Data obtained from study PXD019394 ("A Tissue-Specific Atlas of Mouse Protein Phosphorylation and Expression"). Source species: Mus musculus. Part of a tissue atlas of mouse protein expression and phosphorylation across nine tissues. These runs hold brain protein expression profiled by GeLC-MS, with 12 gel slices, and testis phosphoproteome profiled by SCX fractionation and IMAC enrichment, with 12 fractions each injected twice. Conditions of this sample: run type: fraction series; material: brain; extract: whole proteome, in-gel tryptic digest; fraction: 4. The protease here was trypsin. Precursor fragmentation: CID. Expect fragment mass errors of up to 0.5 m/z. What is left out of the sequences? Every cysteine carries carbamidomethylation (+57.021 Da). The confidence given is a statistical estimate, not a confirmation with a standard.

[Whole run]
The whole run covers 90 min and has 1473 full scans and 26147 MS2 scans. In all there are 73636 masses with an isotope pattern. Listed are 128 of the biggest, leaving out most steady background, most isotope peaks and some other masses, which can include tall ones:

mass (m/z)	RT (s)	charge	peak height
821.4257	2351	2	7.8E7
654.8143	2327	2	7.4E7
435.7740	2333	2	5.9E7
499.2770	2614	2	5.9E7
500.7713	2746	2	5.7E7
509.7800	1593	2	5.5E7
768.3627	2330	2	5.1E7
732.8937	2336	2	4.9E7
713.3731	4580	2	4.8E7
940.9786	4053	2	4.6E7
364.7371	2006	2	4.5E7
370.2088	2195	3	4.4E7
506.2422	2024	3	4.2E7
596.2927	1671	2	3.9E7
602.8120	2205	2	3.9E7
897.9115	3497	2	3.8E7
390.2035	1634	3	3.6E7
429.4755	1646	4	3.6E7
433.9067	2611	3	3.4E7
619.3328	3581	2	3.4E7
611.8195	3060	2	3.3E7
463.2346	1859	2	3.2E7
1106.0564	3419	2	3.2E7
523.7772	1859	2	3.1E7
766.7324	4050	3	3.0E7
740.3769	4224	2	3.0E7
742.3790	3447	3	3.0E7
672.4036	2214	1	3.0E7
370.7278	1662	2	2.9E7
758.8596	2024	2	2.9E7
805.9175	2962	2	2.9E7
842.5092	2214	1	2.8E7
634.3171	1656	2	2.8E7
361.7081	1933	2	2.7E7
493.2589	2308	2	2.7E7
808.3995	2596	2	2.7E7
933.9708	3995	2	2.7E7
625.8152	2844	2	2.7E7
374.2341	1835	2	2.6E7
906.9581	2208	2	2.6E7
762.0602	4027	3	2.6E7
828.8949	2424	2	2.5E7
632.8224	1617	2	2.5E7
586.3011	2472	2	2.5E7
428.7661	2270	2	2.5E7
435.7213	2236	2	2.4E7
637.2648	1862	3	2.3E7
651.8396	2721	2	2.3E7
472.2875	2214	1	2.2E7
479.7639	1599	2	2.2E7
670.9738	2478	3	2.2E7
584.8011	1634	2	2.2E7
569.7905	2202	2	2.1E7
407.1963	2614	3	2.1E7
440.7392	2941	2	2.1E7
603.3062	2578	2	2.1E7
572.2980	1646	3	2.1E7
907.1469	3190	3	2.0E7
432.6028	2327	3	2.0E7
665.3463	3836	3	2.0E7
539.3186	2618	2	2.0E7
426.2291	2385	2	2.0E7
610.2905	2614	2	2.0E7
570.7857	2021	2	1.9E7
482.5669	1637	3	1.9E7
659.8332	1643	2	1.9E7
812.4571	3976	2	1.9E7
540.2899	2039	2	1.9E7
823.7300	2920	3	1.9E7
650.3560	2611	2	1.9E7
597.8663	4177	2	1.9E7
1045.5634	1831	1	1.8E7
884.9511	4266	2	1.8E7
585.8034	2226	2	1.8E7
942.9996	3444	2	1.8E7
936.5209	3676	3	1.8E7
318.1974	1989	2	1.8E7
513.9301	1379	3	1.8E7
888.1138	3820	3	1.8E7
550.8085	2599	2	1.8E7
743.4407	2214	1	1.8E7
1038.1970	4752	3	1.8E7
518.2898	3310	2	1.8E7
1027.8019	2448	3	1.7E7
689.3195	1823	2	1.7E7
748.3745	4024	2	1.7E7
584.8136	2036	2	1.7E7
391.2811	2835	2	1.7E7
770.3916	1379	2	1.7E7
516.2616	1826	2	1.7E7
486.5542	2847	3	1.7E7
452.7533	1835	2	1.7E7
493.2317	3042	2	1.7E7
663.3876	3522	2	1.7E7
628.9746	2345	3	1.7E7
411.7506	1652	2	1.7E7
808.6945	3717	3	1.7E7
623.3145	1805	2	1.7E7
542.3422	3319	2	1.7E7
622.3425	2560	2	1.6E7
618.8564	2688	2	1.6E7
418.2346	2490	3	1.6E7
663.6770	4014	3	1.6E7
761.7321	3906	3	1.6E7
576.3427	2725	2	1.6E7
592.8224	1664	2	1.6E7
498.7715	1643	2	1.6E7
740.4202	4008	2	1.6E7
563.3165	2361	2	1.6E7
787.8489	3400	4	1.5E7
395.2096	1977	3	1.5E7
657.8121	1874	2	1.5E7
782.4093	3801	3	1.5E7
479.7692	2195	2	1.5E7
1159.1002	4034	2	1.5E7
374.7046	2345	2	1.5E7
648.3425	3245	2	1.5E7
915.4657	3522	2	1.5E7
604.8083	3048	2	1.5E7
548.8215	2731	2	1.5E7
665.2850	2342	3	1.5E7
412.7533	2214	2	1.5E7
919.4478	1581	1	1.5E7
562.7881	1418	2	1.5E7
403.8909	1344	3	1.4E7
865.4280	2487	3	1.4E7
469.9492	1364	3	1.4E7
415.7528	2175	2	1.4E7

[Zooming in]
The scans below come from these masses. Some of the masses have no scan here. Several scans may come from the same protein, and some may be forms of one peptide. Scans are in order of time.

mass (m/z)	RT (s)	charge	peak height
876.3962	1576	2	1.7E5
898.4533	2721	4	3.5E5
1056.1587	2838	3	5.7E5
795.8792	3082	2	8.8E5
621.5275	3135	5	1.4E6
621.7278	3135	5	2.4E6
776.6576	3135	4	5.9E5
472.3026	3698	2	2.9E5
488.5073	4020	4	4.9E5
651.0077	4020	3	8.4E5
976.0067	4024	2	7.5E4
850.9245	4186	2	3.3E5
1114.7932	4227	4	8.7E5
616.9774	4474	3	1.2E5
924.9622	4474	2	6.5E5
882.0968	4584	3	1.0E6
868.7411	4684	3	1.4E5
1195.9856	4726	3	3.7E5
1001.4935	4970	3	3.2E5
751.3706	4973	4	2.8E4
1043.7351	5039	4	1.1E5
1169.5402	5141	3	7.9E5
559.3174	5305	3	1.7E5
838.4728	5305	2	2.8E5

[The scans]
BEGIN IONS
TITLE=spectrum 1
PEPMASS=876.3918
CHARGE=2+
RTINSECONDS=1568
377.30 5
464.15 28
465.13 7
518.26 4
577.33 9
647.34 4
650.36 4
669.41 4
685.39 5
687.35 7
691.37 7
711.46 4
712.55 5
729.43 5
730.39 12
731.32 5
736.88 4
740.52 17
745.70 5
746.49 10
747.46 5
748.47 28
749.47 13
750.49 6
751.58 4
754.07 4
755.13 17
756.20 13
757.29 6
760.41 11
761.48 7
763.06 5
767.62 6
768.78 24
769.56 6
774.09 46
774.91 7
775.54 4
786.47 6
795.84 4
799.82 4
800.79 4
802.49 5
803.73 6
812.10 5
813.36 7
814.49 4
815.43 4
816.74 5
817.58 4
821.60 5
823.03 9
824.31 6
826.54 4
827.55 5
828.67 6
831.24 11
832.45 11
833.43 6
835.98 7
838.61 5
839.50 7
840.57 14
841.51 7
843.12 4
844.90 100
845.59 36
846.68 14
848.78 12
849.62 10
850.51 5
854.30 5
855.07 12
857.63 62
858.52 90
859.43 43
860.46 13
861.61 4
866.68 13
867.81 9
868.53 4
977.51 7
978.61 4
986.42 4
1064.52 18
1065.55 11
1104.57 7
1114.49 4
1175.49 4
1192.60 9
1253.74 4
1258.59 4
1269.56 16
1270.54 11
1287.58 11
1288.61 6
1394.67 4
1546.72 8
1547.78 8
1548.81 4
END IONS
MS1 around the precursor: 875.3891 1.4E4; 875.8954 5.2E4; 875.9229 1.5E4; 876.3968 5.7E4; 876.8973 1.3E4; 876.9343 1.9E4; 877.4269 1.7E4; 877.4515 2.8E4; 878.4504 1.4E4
Peak labels:
- y3, 377.30
- y4, 464.15
- y5, 577.33
- y6, 691.37
- y7, 748.47
- y9, 977.51
- y10, 1064.52
- y11, 1192.60
- y13, 1394.67
- y14^2, 755.13
- b6, 687.35
- b7, 774.09
- b12, 1287.58
- y7-18, 730.39
- y11-17, 1175.49
- b6-18, 669.41
- b9-17, 986.42
- b12-18, 1269.56
- parent-18^2, 866.68
- y4+i, 465.13
- y7+i, 749.47
- b7+i, 774.91
- y9+i, 978.61
- y10+i, 1065.55
- b12+i, 1288.61
Candidates, best first: {"EINSDQSTQGNISSDR selected as M+1": "90%"}

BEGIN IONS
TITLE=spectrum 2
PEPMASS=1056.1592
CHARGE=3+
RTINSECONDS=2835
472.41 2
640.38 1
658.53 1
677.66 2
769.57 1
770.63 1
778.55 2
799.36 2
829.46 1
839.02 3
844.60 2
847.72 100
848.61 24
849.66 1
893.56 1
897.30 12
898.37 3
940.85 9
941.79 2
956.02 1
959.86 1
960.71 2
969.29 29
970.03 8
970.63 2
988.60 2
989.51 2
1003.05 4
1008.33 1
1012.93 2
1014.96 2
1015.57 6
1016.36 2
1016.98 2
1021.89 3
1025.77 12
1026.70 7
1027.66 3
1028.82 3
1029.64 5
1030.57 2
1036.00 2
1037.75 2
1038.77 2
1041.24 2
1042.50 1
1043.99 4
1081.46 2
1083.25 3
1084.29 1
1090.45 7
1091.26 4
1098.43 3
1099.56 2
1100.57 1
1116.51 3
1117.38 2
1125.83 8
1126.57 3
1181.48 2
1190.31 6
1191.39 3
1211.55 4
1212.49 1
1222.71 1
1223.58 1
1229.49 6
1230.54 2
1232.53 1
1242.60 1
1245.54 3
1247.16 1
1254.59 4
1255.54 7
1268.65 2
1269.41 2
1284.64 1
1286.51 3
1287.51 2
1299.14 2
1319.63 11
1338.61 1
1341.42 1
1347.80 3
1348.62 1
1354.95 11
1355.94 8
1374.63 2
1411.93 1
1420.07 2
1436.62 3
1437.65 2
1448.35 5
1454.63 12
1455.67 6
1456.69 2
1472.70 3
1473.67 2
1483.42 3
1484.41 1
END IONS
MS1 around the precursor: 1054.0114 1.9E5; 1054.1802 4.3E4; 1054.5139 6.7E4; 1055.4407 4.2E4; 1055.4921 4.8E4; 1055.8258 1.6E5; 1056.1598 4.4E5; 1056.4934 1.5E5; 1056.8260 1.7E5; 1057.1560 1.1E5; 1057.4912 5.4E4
Peak labels:
- y16^2, 799.36
- y17^2, 847.72
- y18^2, 897.30
- y21^2, 1025.77
- y22^2, 1090.45
- y26^2, 1319.63
- y29^2, 1448.35
- b11, 1116.51
- b12, 1229.49
- b13, 1286.51
- b15, 1472.70
- b11-18, 1098.43
- b12-18, 1211.55
- b15-18, 1454.63
- y19^2 or y28-18^3, 940.85
- b10-18 or y20^2, 969.29
- y27^2 or y13, 1354.95
- b11-18+i, 1099.56
- b11+i, 1117.38
- b12-18+i, 1212.49
- b12+i, 1230.54
- b13+i, 1287.51
- b15-18+i, 1455.67
- b15+i, 1473.67
Candidates, best first: {"EAAGEAEEEAELGSVPGGERPAGEGQ[+0.9840]GEPSLR": "70%"}

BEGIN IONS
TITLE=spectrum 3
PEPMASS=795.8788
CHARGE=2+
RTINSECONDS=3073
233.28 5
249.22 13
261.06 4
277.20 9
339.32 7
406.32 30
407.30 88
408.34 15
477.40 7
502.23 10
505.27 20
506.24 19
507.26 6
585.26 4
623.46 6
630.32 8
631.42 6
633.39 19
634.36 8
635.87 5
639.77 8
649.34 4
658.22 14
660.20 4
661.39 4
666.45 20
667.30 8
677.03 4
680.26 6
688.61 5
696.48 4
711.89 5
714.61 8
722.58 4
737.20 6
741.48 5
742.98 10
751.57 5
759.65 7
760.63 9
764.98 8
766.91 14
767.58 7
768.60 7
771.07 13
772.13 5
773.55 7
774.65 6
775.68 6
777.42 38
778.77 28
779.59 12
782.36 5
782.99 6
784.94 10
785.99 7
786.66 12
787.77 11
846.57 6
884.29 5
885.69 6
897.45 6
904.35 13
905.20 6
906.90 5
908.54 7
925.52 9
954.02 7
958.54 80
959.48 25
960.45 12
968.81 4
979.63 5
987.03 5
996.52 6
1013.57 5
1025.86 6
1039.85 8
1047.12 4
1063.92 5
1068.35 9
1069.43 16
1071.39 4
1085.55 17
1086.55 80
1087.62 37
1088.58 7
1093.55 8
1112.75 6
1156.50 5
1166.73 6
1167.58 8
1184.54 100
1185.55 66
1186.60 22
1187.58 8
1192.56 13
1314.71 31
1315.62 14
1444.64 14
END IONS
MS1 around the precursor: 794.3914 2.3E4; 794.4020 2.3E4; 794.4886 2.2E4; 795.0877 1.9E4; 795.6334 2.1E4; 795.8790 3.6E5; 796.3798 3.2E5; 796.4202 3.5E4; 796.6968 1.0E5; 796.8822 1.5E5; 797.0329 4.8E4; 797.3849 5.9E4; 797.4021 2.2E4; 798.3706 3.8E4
Peak labels:
- y3, 407.30
- y5, 666.45
- y7, 958.54
- y8, 1086.55
- y10, 1314.71
- y10^2, 658.22
- y11^2, 714.61
- b2, 277.20
- b3, 406.32
- b4, 505.27
- b5, 633.39
- b7, 925.52
- b8, 1085.55
- b9, 1184.54
- b11, 1444.64
- b7-17, 908.54
- b9-18, 1166.73
- a2, 249.22
- a4, 477.40
- a7, 897.45
- y3+i, 408.34
- b5+i, 634.36
- y5+i, 667.30
- y7+i, 959.48
- y8+i, 1087.62
- y10+i, 1315.62
Candidates, best first: {"YLEVQYECVPYK": "99%"}

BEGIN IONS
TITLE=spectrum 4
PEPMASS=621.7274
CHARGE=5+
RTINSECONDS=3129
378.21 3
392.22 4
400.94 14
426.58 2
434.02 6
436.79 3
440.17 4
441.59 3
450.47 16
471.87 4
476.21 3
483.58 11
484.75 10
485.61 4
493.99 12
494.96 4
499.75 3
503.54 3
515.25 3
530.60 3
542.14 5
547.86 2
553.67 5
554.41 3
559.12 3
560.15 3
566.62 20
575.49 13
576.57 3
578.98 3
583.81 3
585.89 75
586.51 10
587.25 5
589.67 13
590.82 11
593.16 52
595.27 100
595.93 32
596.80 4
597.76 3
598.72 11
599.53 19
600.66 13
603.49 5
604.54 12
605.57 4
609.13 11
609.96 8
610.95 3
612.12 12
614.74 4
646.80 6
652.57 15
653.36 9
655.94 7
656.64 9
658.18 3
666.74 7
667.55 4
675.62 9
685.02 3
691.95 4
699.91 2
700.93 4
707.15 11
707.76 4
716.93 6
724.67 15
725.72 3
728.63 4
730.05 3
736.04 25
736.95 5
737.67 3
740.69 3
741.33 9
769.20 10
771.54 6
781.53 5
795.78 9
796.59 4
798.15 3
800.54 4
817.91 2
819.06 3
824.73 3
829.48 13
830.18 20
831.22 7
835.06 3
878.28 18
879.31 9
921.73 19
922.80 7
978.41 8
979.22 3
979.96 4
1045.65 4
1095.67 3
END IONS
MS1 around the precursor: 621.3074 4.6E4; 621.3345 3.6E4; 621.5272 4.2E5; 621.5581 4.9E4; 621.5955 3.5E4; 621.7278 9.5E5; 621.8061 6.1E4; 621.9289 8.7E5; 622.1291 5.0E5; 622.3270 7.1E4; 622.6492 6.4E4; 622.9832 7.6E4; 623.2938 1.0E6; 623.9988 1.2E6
Peak labels:
- y10^2, 599.53
- y12^2, 724.67
- y15^2, 878.28
- y15^3, 585.89
- y16^2, 921.73
- y17^3, 652.57
- y19^3, 736.04
- b8^2, 400.94
- b10^2, 493.99
- b11^2, 575.49
- b13^2, 675.62
- y17^2 or y8-17, 978.41
Candidates, best first: {"SGPVHHGQVSYISPPIHLDSELERPPVR selected as M+1": "85%"}

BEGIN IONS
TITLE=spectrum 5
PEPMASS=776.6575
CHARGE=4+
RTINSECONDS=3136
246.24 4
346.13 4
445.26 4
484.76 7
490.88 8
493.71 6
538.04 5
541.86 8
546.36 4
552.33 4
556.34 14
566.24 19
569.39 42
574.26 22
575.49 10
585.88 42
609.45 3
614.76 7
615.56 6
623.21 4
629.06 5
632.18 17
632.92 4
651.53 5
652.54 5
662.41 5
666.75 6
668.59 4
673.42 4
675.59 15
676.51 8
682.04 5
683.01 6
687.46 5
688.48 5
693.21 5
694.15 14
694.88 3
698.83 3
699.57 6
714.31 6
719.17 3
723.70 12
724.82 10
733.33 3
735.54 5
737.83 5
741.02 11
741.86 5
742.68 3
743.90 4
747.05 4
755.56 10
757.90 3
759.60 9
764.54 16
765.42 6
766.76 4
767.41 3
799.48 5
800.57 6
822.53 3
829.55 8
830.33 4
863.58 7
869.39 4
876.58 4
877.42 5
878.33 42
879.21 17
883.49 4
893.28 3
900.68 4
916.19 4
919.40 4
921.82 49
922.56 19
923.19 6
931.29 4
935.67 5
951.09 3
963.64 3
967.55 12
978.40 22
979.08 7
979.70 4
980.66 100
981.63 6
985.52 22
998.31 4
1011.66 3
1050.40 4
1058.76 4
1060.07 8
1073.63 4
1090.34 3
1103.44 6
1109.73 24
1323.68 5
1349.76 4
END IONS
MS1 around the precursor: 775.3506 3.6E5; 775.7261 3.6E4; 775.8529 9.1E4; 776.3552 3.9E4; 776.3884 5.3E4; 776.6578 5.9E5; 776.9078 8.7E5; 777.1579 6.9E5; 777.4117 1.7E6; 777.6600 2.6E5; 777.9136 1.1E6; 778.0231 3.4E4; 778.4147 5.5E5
Peak labels:
- y9^2, 541.86
- y15^2, 878.33
- y15^3, 585.88
- b12^2, 632.18
- b13, 1349.76
- b13^2, 675.59
- b14^2, 723.70
- y16^2 or y24^3, 921.82
- y17^2 or y8-17, 978.40
Candidates, best first: {"SGPVHHGQVSYISPPIHLDSELERPPVR": "90%"}

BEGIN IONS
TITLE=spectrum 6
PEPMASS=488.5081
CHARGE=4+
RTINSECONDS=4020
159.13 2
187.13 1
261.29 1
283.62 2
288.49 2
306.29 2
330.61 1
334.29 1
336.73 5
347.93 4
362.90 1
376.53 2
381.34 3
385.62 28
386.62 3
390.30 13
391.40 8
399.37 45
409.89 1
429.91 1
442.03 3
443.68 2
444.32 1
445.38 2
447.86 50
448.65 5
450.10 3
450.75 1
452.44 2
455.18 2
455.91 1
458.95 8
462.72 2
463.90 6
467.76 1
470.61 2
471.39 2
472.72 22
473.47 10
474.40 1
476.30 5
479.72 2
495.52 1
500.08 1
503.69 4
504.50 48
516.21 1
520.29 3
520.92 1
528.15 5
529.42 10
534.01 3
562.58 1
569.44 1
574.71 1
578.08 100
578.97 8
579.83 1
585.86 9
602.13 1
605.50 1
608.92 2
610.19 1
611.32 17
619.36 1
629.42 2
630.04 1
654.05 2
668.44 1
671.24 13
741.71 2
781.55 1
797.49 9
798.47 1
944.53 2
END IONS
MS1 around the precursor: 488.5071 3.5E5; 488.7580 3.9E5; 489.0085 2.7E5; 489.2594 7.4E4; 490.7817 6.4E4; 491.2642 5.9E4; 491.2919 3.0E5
Peak labels:
- y6^2, 347.93
- y9^2, 504.50
- y9^3, 336.73
- y10^2, 578.08
- y10^3, 385.62
- y11^2, 671.24
- b6, 611.32
- b7, 797.49
- b7^2, 399.37
- b8^2, 472.72
- b9^2, 529.42
- b10^2, 585.86
- b11^2, 629.42
- y4-18, 452.44
- b7-18^2, 390.30
- b9-18^2, 520.29
- y8^2 or y11^3, 447.86
- b7+i, 798.47
Candidates, best first: {"GHATDEWFLLSSHIPLK": "99%"}

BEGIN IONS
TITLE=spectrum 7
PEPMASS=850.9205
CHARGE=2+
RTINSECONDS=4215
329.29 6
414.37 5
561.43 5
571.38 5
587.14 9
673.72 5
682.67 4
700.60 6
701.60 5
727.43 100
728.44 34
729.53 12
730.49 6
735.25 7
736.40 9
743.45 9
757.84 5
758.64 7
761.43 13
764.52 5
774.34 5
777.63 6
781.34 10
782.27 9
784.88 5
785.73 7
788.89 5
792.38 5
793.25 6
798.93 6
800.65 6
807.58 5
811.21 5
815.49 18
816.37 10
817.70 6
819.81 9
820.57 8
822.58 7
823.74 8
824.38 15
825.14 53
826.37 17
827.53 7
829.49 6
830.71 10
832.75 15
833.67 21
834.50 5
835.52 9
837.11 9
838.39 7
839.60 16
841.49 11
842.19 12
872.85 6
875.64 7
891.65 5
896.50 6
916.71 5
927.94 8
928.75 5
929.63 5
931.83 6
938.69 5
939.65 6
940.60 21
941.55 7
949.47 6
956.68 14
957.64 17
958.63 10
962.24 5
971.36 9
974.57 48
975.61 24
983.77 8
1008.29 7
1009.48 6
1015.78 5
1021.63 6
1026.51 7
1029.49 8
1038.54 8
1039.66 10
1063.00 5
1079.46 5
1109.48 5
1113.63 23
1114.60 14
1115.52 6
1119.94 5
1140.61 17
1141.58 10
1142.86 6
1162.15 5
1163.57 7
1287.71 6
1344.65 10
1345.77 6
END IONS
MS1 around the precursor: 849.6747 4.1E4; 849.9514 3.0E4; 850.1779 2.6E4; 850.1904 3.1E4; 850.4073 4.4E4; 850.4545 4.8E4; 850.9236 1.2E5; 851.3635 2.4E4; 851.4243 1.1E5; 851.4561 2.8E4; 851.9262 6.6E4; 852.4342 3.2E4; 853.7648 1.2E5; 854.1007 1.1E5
Peak labels:
- y6, 727.43
- y8, 940.60
- y9, 1039.66
- y10, 1140.61
- y11, 1287.71
- y12, 1344.65
- b5, 414.37
- b6, 561.43
- b8, 761.43
- b10, 974.57
- b8-18, 743.45
- parent-18^2, 842.19
- y6+i, 728.44
- y8+i, 941.55
- b10+i, 975.61
- y10+i, 1141.58
- y12+i, 1345.77
Candidates, best first: {"DAGIGFTVNVPWN[+0.9840]GPR": "95%"}

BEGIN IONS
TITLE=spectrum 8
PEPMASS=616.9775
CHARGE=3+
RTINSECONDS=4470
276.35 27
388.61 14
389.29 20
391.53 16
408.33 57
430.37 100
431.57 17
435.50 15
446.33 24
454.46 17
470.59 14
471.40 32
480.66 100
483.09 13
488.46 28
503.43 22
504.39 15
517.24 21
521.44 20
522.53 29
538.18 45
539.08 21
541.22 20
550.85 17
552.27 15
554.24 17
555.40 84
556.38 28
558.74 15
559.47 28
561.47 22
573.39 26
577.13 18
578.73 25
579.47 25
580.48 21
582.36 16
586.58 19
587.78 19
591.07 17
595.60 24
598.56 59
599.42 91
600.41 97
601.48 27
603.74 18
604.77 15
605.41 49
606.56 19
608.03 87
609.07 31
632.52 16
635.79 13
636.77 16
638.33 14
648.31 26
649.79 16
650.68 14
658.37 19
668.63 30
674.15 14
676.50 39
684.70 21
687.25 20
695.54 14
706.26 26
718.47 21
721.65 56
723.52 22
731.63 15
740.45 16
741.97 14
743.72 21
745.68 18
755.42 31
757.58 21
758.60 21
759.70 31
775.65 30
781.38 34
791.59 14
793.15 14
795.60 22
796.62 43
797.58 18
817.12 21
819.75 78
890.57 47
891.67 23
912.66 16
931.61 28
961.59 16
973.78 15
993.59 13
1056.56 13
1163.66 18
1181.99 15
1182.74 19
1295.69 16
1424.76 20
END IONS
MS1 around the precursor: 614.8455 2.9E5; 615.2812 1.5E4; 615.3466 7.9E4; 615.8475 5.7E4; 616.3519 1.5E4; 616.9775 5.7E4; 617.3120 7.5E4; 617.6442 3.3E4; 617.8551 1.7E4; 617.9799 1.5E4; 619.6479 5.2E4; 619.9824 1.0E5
Peak labels:
- y3, 408.33
- y4, 555.40
- y5, 668.63
- y7, 796.62
- y9^2, 538.18
- b5, 430.37
- b7, 676.50
- b8^2, 388.61
- b14^2, 721.65
- b8-18, 757.58
- b12-18, 1163.66
- b5+i, 431.57
- y4+i, 556.38
- y7+i, 797.58
Candidates, best first: {"VDGTGFVVYDGALFFNK": "99%"}

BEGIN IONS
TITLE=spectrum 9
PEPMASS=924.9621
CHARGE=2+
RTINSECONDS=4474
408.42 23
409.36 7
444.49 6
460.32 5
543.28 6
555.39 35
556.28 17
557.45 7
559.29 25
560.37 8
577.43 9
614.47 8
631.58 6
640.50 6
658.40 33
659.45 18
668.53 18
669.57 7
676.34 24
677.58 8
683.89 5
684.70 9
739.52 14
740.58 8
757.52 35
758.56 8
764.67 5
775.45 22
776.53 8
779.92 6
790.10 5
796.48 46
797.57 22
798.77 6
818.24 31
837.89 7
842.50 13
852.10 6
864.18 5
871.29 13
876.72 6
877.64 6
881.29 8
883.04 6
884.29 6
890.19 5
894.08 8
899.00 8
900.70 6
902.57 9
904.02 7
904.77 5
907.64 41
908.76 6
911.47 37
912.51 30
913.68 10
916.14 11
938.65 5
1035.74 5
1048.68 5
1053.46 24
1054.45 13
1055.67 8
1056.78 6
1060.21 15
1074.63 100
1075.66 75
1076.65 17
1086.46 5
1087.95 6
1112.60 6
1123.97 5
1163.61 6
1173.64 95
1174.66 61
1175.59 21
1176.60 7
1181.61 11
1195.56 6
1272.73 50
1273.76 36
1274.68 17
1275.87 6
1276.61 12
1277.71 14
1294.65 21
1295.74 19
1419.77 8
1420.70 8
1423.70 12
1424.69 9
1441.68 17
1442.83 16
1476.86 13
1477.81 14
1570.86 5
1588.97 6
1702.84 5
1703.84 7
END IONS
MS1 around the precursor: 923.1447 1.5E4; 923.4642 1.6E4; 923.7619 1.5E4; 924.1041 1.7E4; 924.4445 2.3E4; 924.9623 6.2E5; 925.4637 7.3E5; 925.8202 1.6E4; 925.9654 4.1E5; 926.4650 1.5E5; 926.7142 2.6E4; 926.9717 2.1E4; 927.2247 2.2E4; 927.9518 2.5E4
Same neutral mass as scan 8, at another charge and at about the same time. Recurring here: that scan's b7, y3, y4, y5 and y7.
Peak labels:
- y3, 408.42
- y4, 555.39
- y5, 668.53
- y6, 739.52
- y7, 796.48
- y8, 911.47
- y9, 1074.63
- y10, 1173.64
- y11, 1272.73
- y12, 1419.77
- y13, 1476.86
- y15^2, 818.24
- b6, 577.43
- b7, 676.34
- b8, 775.45
- b9, 938.65
- b10, 1053.46
- b12, 1181.61
- b13, 1294.65
- b14, 1441.68
- b16, 1702.84
- b6-18, 559.29
- b7-18, 658.40
- b8-18, 757.52
- b12-18, 1163.61
- b13-18, 1276.61
- b14-18, 1423.70
- b15-18, 1570.86
- parent-18^2, 916.14
- y3+i, 409.36
- y4+i, 556.28
- b6-18+i, 560.37
- b7-18+i, 659.45
- y5+i, 669.57
- y6+i, 740.58
- b8-18+i, 758.56
- b8+i, 776.53
- y7+i, 797.57
- b10+i, 1054.45
- y9+i, 1075.66
- y10+i, 1174.66
- y11+i, 1273.76
- b13+i, 1295.74
- y12+i, 1420.70
- b14-18+i, 1424.69
- b14+i, 1442.83
- y13+i, 1477.81
Candidates, best first: {"VDGTGFVVYDGALFFNK": "99%"}

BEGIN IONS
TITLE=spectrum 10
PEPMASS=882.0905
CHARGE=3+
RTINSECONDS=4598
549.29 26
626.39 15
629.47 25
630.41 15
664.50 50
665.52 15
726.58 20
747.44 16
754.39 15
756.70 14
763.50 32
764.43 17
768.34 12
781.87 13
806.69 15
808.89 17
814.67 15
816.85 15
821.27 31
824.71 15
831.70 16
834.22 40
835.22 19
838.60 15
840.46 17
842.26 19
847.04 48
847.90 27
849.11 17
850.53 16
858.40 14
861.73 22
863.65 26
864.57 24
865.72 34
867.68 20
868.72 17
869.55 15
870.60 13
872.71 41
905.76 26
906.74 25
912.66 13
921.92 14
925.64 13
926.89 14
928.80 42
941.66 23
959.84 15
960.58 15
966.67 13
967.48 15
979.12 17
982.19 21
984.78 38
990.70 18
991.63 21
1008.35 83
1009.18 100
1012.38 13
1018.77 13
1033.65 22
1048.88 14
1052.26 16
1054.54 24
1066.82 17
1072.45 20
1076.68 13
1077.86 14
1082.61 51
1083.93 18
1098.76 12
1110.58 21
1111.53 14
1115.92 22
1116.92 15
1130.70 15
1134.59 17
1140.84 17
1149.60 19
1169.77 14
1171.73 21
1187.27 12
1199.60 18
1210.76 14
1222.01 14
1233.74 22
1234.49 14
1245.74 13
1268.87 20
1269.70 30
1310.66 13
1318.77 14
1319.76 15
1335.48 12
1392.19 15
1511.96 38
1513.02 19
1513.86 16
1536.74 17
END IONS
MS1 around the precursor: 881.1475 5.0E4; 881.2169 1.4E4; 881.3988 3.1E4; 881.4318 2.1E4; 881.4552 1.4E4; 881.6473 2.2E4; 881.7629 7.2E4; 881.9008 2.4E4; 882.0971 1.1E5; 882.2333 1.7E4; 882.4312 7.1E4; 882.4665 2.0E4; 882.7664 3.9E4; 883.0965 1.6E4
Peak labels:
- y4, 549.29
- y5, 664.50
- y6, 763.50
- y9, 1018.77
- y11, 1310.66
- y17^2, 1008.35
- y19^2, 1115.92
- y21^2, 1222.01
- b6, 629.47
- b7, 726.58
- b11, 1171.73
- b17^2, 941.66
- b19^2, 1048.88
- b21^2, 1187.27
- y5+i, 665.52
- y6+i, 764.43
Candidates, best first: {"DSLVDVPFPNSYQ[+0.9840]YIAAVDYNPR": "70%", "DSLVDVPFPN[+0.9840]SYQYIAAVDYNPR": "25%"}
The doubt is over which residue is modified.

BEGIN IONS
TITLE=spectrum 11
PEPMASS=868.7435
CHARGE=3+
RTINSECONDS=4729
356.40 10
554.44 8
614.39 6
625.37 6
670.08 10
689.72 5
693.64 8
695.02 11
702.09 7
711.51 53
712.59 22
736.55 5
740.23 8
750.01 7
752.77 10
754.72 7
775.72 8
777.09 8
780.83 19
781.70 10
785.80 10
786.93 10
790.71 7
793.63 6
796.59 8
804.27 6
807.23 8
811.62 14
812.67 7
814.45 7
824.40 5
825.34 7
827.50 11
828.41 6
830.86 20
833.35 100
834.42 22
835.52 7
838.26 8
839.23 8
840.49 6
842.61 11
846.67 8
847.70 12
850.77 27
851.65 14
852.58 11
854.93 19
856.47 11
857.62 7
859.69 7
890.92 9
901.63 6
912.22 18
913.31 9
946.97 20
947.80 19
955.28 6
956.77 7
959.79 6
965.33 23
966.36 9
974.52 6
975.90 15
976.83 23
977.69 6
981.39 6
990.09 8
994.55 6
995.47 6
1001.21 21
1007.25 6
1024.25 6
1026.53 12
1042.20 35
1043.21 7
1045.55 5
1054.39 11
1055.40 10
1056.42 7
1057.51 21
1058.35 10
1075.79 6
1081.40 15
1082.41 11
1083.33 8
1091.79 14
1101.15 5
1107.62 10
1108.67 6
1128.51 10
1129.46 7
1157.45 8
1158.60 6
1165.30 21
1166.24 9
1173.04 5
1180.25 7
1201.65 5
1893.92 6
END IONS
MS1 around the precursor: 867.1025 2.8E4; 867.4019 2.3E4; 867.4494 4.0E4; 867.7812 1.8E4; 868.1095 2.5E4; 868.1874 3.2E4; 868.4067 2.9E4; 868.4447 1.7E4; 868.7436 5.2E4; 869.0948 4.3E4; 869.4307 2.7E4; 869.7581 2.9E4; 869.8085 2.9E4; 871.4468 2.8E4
Peak labels:
- y5, 614.39
- y6, 711.51
- y6^2, 356.40
- y7, 824.40
- y9, 1054.39
- y10, 1201.65
- y16^2, 990.09
- b6, 625.37
- b7, 811.62
- b12^2, 702.09
- b14^2, 833.35
- b16^2, 946.97
- b17^2, 995.47
- a10, 1128.51
- y6+i, 712.59
- b7+i, 812.67
Candidates, best first: {"EGQNPVWSEEFVFDDLPPDINR selected as M+1": "85%"}

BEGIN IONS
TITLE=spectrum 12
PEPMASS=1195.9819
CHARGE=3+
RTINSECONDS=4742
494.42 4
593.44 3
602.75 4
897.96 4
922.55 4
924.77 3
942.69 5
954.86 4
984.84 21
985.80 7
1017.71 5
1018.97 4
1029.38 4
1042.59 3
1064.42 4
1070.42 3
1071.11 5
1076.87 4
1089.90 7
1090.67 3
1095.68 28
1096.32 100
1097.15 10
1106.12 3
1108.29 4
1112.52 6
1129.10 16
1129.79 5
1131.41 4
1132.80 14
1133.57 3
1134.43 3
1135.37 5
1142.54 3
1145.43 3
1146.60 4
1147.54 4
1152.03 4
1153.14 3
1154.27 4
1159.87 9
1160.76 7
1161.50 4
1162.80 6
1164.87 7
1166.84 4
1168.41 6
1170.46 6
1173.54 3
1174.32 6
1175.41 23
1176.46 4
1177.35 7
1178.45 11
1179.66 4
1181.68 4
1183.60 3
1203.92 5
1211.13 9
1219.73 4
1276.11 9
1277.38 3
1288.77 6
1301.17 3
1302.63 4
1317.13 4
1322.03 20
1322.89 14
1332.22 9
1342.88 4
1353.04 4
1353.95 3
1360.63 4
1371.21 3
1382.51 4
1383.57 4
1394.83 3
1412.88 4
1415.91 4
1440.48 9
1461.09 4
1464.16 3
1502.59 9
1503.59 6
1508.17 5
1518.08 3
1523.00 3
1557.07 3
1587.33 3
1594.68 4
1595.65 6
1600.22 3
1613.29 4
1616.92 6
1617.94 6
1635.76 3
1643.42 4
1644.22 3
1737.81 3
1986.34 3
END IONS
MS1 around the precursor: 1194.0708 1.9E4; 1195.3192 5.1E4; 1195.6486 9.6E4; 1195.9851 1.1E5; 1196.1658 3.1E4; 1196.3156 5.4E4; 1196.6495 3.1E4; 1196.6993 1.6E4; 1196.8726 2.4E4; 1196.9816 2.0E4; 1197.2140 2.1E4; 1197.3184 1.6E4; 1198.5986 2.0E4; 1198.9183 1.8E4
Peak labels: no assignments
Candidates, best first: unknown

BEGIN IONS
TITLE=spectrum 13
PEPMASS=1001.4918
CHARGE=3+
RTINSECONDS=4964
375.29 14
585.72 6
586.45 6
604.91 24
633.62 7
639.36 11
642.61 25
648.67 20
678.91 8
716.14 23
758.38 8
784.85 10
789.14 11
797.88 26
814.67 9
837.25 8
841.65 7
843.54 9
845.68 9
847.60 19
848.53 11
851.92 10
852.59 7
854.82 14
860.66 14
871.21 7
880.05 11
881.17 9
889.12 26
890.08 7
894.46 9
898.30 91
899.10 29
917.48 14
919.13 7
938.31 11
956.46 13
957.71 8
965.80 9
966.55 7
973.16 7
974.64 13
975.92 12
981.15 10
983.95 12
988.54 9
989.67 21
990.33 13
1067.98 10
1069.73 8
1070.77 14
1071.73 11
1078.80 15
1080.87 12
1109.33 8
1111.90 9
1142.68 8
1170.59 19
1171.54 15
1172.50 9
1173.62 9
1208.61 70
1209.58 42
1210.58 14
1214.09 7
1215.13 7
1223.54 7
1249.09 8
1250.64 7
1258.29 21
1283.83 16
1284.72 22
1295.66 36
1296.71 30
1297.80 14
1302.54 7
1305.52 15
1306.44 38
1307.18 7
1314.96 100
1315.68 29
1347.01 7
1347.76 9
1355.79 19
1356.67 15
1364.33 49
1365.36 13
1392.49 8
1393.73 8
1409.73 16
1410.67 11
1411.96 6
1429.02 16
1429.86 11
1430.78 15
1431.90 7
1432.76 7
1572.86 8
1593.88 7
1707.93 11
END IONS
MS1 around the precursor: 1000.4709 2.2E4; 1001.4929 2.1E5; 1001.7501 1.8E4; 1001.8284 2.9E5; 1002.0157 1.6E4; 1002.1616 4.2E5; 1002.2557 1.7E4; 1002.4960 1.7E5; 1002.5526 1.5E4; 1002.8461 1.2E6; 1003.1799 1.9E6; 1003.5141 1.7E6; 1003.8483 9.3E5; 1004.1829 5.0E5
Peak labels:
- y3, 375.29
- y7, 847.60
- y10, 1208.61
- y10^2, 604.91
- y11, 1295.66
- y12, 1409.73
- y13, 1572.86
- y14^2, 860.66
- y16^2, 966.55
- y18^2, 1080.87
- b7, 843.54
- b8, 956.46
- b10, 1170.59
- b11, 1283.83
- b11^2, 642.61
- b12, 1430.78
- b12^2, 716.14
- b13, 1593.88
- b14, 1707.93
- b15^2, 898.30
- b18^2, 1078.80
- b21^2, 1258.29
- b22^2, 1314.96
- b23^2, 1364.33
- b24^2, 1429.02
- y16-18^2, 957.71
- b14-18^2, 845.68
- b15-18^2, 889.12
- b18-18^2, 1069.73
- b21-18^2, 1249.09
- a10, 1142.68
- y7+i, 848.53
- b10+i, 1171.54
- y10+i, 1209.58
- y11+i, 1296.71
- y12+i, 1410.67
- b12+i, 1431.90
Candidates, best first: {"HFTNETLLDVLFYNSPTYCQAIVEK": "99%"}

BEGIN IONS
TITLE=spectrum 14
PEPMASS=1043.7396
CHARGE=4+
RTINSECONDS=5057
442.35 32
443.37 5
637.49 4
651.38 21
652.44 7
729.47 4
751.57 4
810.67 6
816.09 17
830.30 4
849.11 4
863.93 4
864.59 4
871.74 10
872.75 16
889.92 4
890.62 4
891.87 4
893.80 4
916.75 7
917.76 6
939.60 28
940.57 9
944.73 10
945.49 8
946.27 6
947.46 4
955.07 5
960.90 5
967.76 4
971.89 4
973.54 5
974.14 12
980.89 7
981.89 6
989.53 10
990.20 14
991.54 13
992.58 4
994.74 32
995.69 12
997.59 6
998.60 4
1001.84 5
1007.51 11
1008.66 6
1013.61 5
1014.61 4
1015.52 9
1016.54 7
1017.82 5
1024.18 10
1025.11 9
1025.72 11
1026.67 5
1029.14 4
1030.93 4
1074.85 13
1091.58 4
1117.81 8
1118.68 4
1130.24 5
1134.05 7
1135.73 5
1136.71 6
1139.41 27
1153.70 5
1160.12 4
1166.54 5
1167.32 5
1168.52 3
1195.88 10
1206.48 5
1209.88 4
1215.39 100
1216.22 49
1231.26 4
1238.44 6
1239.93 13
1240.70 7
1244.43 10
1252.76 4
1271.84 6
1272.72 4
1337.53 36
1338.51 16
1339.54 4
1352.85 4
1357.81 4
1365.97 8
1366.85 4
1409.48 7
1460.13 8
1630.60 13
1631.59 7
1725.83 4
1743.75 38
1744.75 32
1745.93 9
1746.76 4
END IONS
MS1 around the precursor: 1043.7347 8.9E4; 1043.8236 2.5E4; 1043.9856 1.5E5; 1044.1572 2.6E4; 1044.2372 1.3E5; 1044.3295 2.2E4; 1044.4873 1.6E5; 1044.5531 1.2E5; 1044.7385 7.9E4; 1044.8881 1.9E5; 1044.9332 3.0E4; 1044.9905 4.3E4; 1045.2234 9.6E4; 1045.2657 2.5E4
Peak labels:
- y4, 442.35
- y9, 1007.51
- y10, 1136.71
- y19^2, 939.60
- y22^2, 1117.81
- y23^2, 1166.54
- y24^2, 1215.39
- y25^2, 1271.84
- b10, 1015.52
- b15, 1630.60
- b15^2, 816.09
- b16, 1743.75
- y9-18, 989.53
- y4+i, 443.37
- y9+i, 1008.66
- b10+i, 1016.54
- b15+i, 1631.59
- b16+i, 1744.75
Candidates, best first: {"GQEEGGGWDVEEDLELPPELDVPSGVSGSAEDGFFVPPTK": "90%"}

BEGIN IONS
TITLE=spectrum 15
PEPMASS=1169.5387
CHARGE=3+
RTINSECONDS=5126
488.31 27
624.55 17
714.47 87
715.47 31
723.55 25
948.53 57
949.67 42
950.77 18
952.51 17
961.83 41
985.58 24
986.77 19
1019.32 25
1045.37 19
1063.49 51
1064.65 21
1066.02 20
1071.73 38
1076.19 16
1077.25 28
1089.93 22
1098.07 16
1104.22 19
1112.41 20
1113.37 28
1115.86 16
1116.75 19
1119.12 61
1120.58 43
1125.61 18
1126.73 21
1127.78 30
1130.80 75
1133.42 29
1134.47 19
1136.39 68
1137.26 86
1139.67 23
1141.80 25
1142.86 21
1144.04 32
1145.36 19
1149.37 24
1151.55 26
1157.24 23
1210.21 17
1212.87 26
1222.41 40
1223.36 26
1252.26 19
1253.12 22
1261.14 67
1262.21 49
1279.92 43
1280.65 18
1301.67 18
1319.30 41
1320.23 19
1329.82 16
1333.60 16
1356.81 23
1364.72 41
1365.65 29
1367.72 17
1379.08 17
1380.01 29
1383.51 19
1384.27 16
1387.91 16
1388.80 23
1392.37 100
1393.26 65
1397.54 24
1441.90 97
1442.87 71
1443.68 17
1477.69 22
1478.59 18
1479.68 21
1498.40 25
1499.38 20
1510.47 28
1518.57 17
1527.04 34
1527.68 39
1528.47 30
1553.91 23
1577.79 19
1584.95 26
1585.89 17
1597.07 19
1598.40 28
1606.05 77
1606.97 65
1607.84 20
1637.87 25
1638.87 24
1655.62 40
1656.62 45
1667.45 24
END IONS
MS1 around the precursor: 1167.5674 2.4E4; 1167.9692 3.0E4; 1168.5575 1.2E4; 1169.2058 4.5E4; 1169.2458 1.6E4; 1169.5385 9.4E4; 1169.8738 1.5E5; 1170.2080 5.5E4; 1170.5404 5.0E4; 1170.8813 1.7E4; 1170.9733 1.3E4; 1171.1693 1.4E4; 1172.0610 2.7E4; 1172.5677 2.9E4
Peak labels:
- y4, 488.31
- y6, 714.47
- y8, 948.53
- y9, 1063.49
- y11, 1364.72
- y12, 1477.69
- y13, 1637.87
- y15^2, 961.83
- y16^2, 1019.32
- y18^2, 1133.42
- y21^2, 1319.30
- y25^2, 1527.04
- y26^2, 1577.79
- y27^2, 1606.05
- y28^2, 1655.62
- b7, 624.55
- b8, 723.55
- b10, 985.58
- b21^2, 1222.41
- b22^2, 1279.92
- b24^2, 1397.54
- b26^2, 1510.47
- b27^2, 1553.91
- y6+i, 715.47
- y8+i, 949.67
- b10+i, 986.77
- y9+i, 1064.65
- y11+i, 1365.65
- y12+i, 1478.59
- y13+i, 1638.87
Candidates, best first: {"VPVGTGLVFDEQLN[+0.9840]DFHCLWDDSFPESPER": "45%", "VPVGTGLVFDEQ[+0.9840]LNDFHCLWDDSFPESPER": "25%"}
The doubt is over which residue is modified.

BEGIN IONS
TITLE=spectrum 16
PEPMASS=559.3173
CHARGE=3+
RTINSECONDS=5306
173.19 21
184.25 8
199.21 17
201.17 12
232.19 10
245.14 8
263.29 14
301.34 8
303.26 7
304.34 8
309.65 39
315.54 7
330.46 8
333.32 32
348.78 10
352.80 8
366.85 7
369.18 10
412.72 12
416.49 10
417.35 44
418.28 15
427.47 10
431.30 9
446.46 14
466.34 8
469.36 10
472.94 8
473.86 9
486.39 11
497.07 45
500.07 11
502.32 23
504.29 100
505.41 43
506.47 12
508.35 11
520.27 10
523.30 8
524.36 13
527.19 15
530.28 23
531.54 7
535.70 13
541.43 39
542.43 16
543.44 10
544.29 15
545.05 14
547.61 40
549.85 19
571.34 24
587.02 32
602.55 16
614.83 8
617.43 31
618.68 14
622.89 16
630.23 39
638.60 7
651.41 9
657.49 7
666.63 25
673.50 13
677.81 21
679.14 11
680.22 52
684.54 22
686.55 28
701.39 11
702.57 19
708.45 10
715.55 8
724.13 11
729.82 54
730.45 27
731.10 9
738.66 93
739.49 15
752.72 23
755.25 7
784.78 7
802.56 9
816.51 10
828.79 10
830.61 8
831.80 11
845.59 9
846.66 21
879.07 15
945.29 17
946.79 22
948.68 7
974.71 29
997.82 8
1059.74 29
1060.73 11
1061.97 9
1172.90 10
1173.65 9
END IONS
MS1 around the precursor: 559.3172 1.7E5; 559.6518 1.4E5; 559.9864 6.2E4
Peak labels:
- y2, 303.26
- y3, 417.35
- y4, 504.29
- y5, 617.43
- y6, 730.45
- y7, 845.59
- y8^2, 497.07
- y11^2, 666.63
- y13^2, 738.66
- b2, 201.17
- b6, 571.34
- b7, 684.54
- b8^2, 416.49
- b9^2, 473.86
- b10, 1059.74
- b11^2, 587.02
- b12^2, 630.23
- y11-18^2, 657.49
- y3+i, 418.28
- y4+i, 505.41
- b10+i, 1060.73
Candidates, best first: {"SLGSLILFDILSNQR": "99%"}

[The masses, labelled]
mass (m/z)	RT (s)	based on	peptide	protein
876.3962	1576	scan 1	EINSDQSTQGNISSDR selected as M+1	Pds5a
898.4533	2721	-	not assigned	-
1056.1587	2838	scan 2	EAAGEAEEEAELGSVPGGERPAGEGQ[+0.9840]GEPSLR (uncertain)	Camsap3, if the peptide is right
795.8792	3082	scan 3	YLEVQYECVPYK	Adgrl3
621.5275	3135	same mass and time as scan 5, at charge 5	SGPVHHGQVSYISPPIHLDSELERPPVR	Adgrl3
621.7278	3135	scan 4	SGPVHHGQVSYISPPIHLDSELERPPVR selected as M+1	Adgrl3
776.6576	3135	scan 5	SGPVHHGQVSYISPPIHLDSELERPPVR	Adgrl3
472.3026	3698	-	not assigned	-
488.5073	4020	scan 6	GHATDEWFLLSSHIPLK	Rasa1
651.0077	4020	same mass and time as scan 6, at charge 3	GHATDEWFLLSSHIPLK	Rasa1
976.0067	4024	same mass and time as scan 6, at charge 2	GHATDEWFLLSSHIPLK	Rasa1
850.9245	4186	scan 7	DAGIGFTVNVPWN[+0.9840]GPR	Hdac6
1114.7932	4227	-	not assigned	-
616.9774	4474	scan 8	VDGTGFVVYDGALFFNK	Adgrl3
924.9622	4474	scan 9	VDGTGFVVYDGALFFNK	Adgrl3
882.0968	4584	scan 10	DSLVDVPFPNSYQ[+0.9840]YIAAVDYNPR (site uncertain)	Adgrl3
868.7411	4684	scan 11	EGQNPVWSEEFVFDDLPPDINR selected as M+1	Rasa1
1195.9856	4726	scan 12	not assigned	-
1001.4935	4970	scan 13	HFTNETLLDVLFYNSPTYCQAIVEK	Sec23ip
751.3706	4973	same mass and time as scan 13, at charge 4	HFTNETLLDVLFYNSPTYCQAIVEK	Sec23ip
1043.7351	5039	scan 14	GQEEGGGWDVEEDLELPPELDVPSGVSGSAEDGFFVPPTK	Copa
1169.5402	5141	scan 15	VPVGTGLVFDEQLN[+0.9840]DFHCLWDDSFPESPER (only a guess)	Hdac6, if the peptide is right
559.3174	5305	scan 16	SLGSLILFDILSNQR	Sec23ip
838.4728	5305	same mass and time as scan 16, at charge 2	SLGSLILFDILSNQR	Sec23ip

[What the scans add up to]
- Scans 3, 4, 5, 8, 9 and 10: 4 peptides of Adhesion G protein-coupled receptor L3 (Adgrl3, Q80TS3). These scans cover residues 184-195, 274-290, 418-440 and 466-493 of its 1537 residues.
- Scans 6 and 11: 2 peptides of Ras GTPase-activating protein 1 (Rasa1, E9PYG6). These scans cover residues 623-644 and 674-690 of its 1038 residues.
- Scans 13 and 16: 2 peptides of SEC23-interacting protein (Sec23ip, Q6NZC7). These scans cover residues 526-550 and 579-593 of its 998 residues.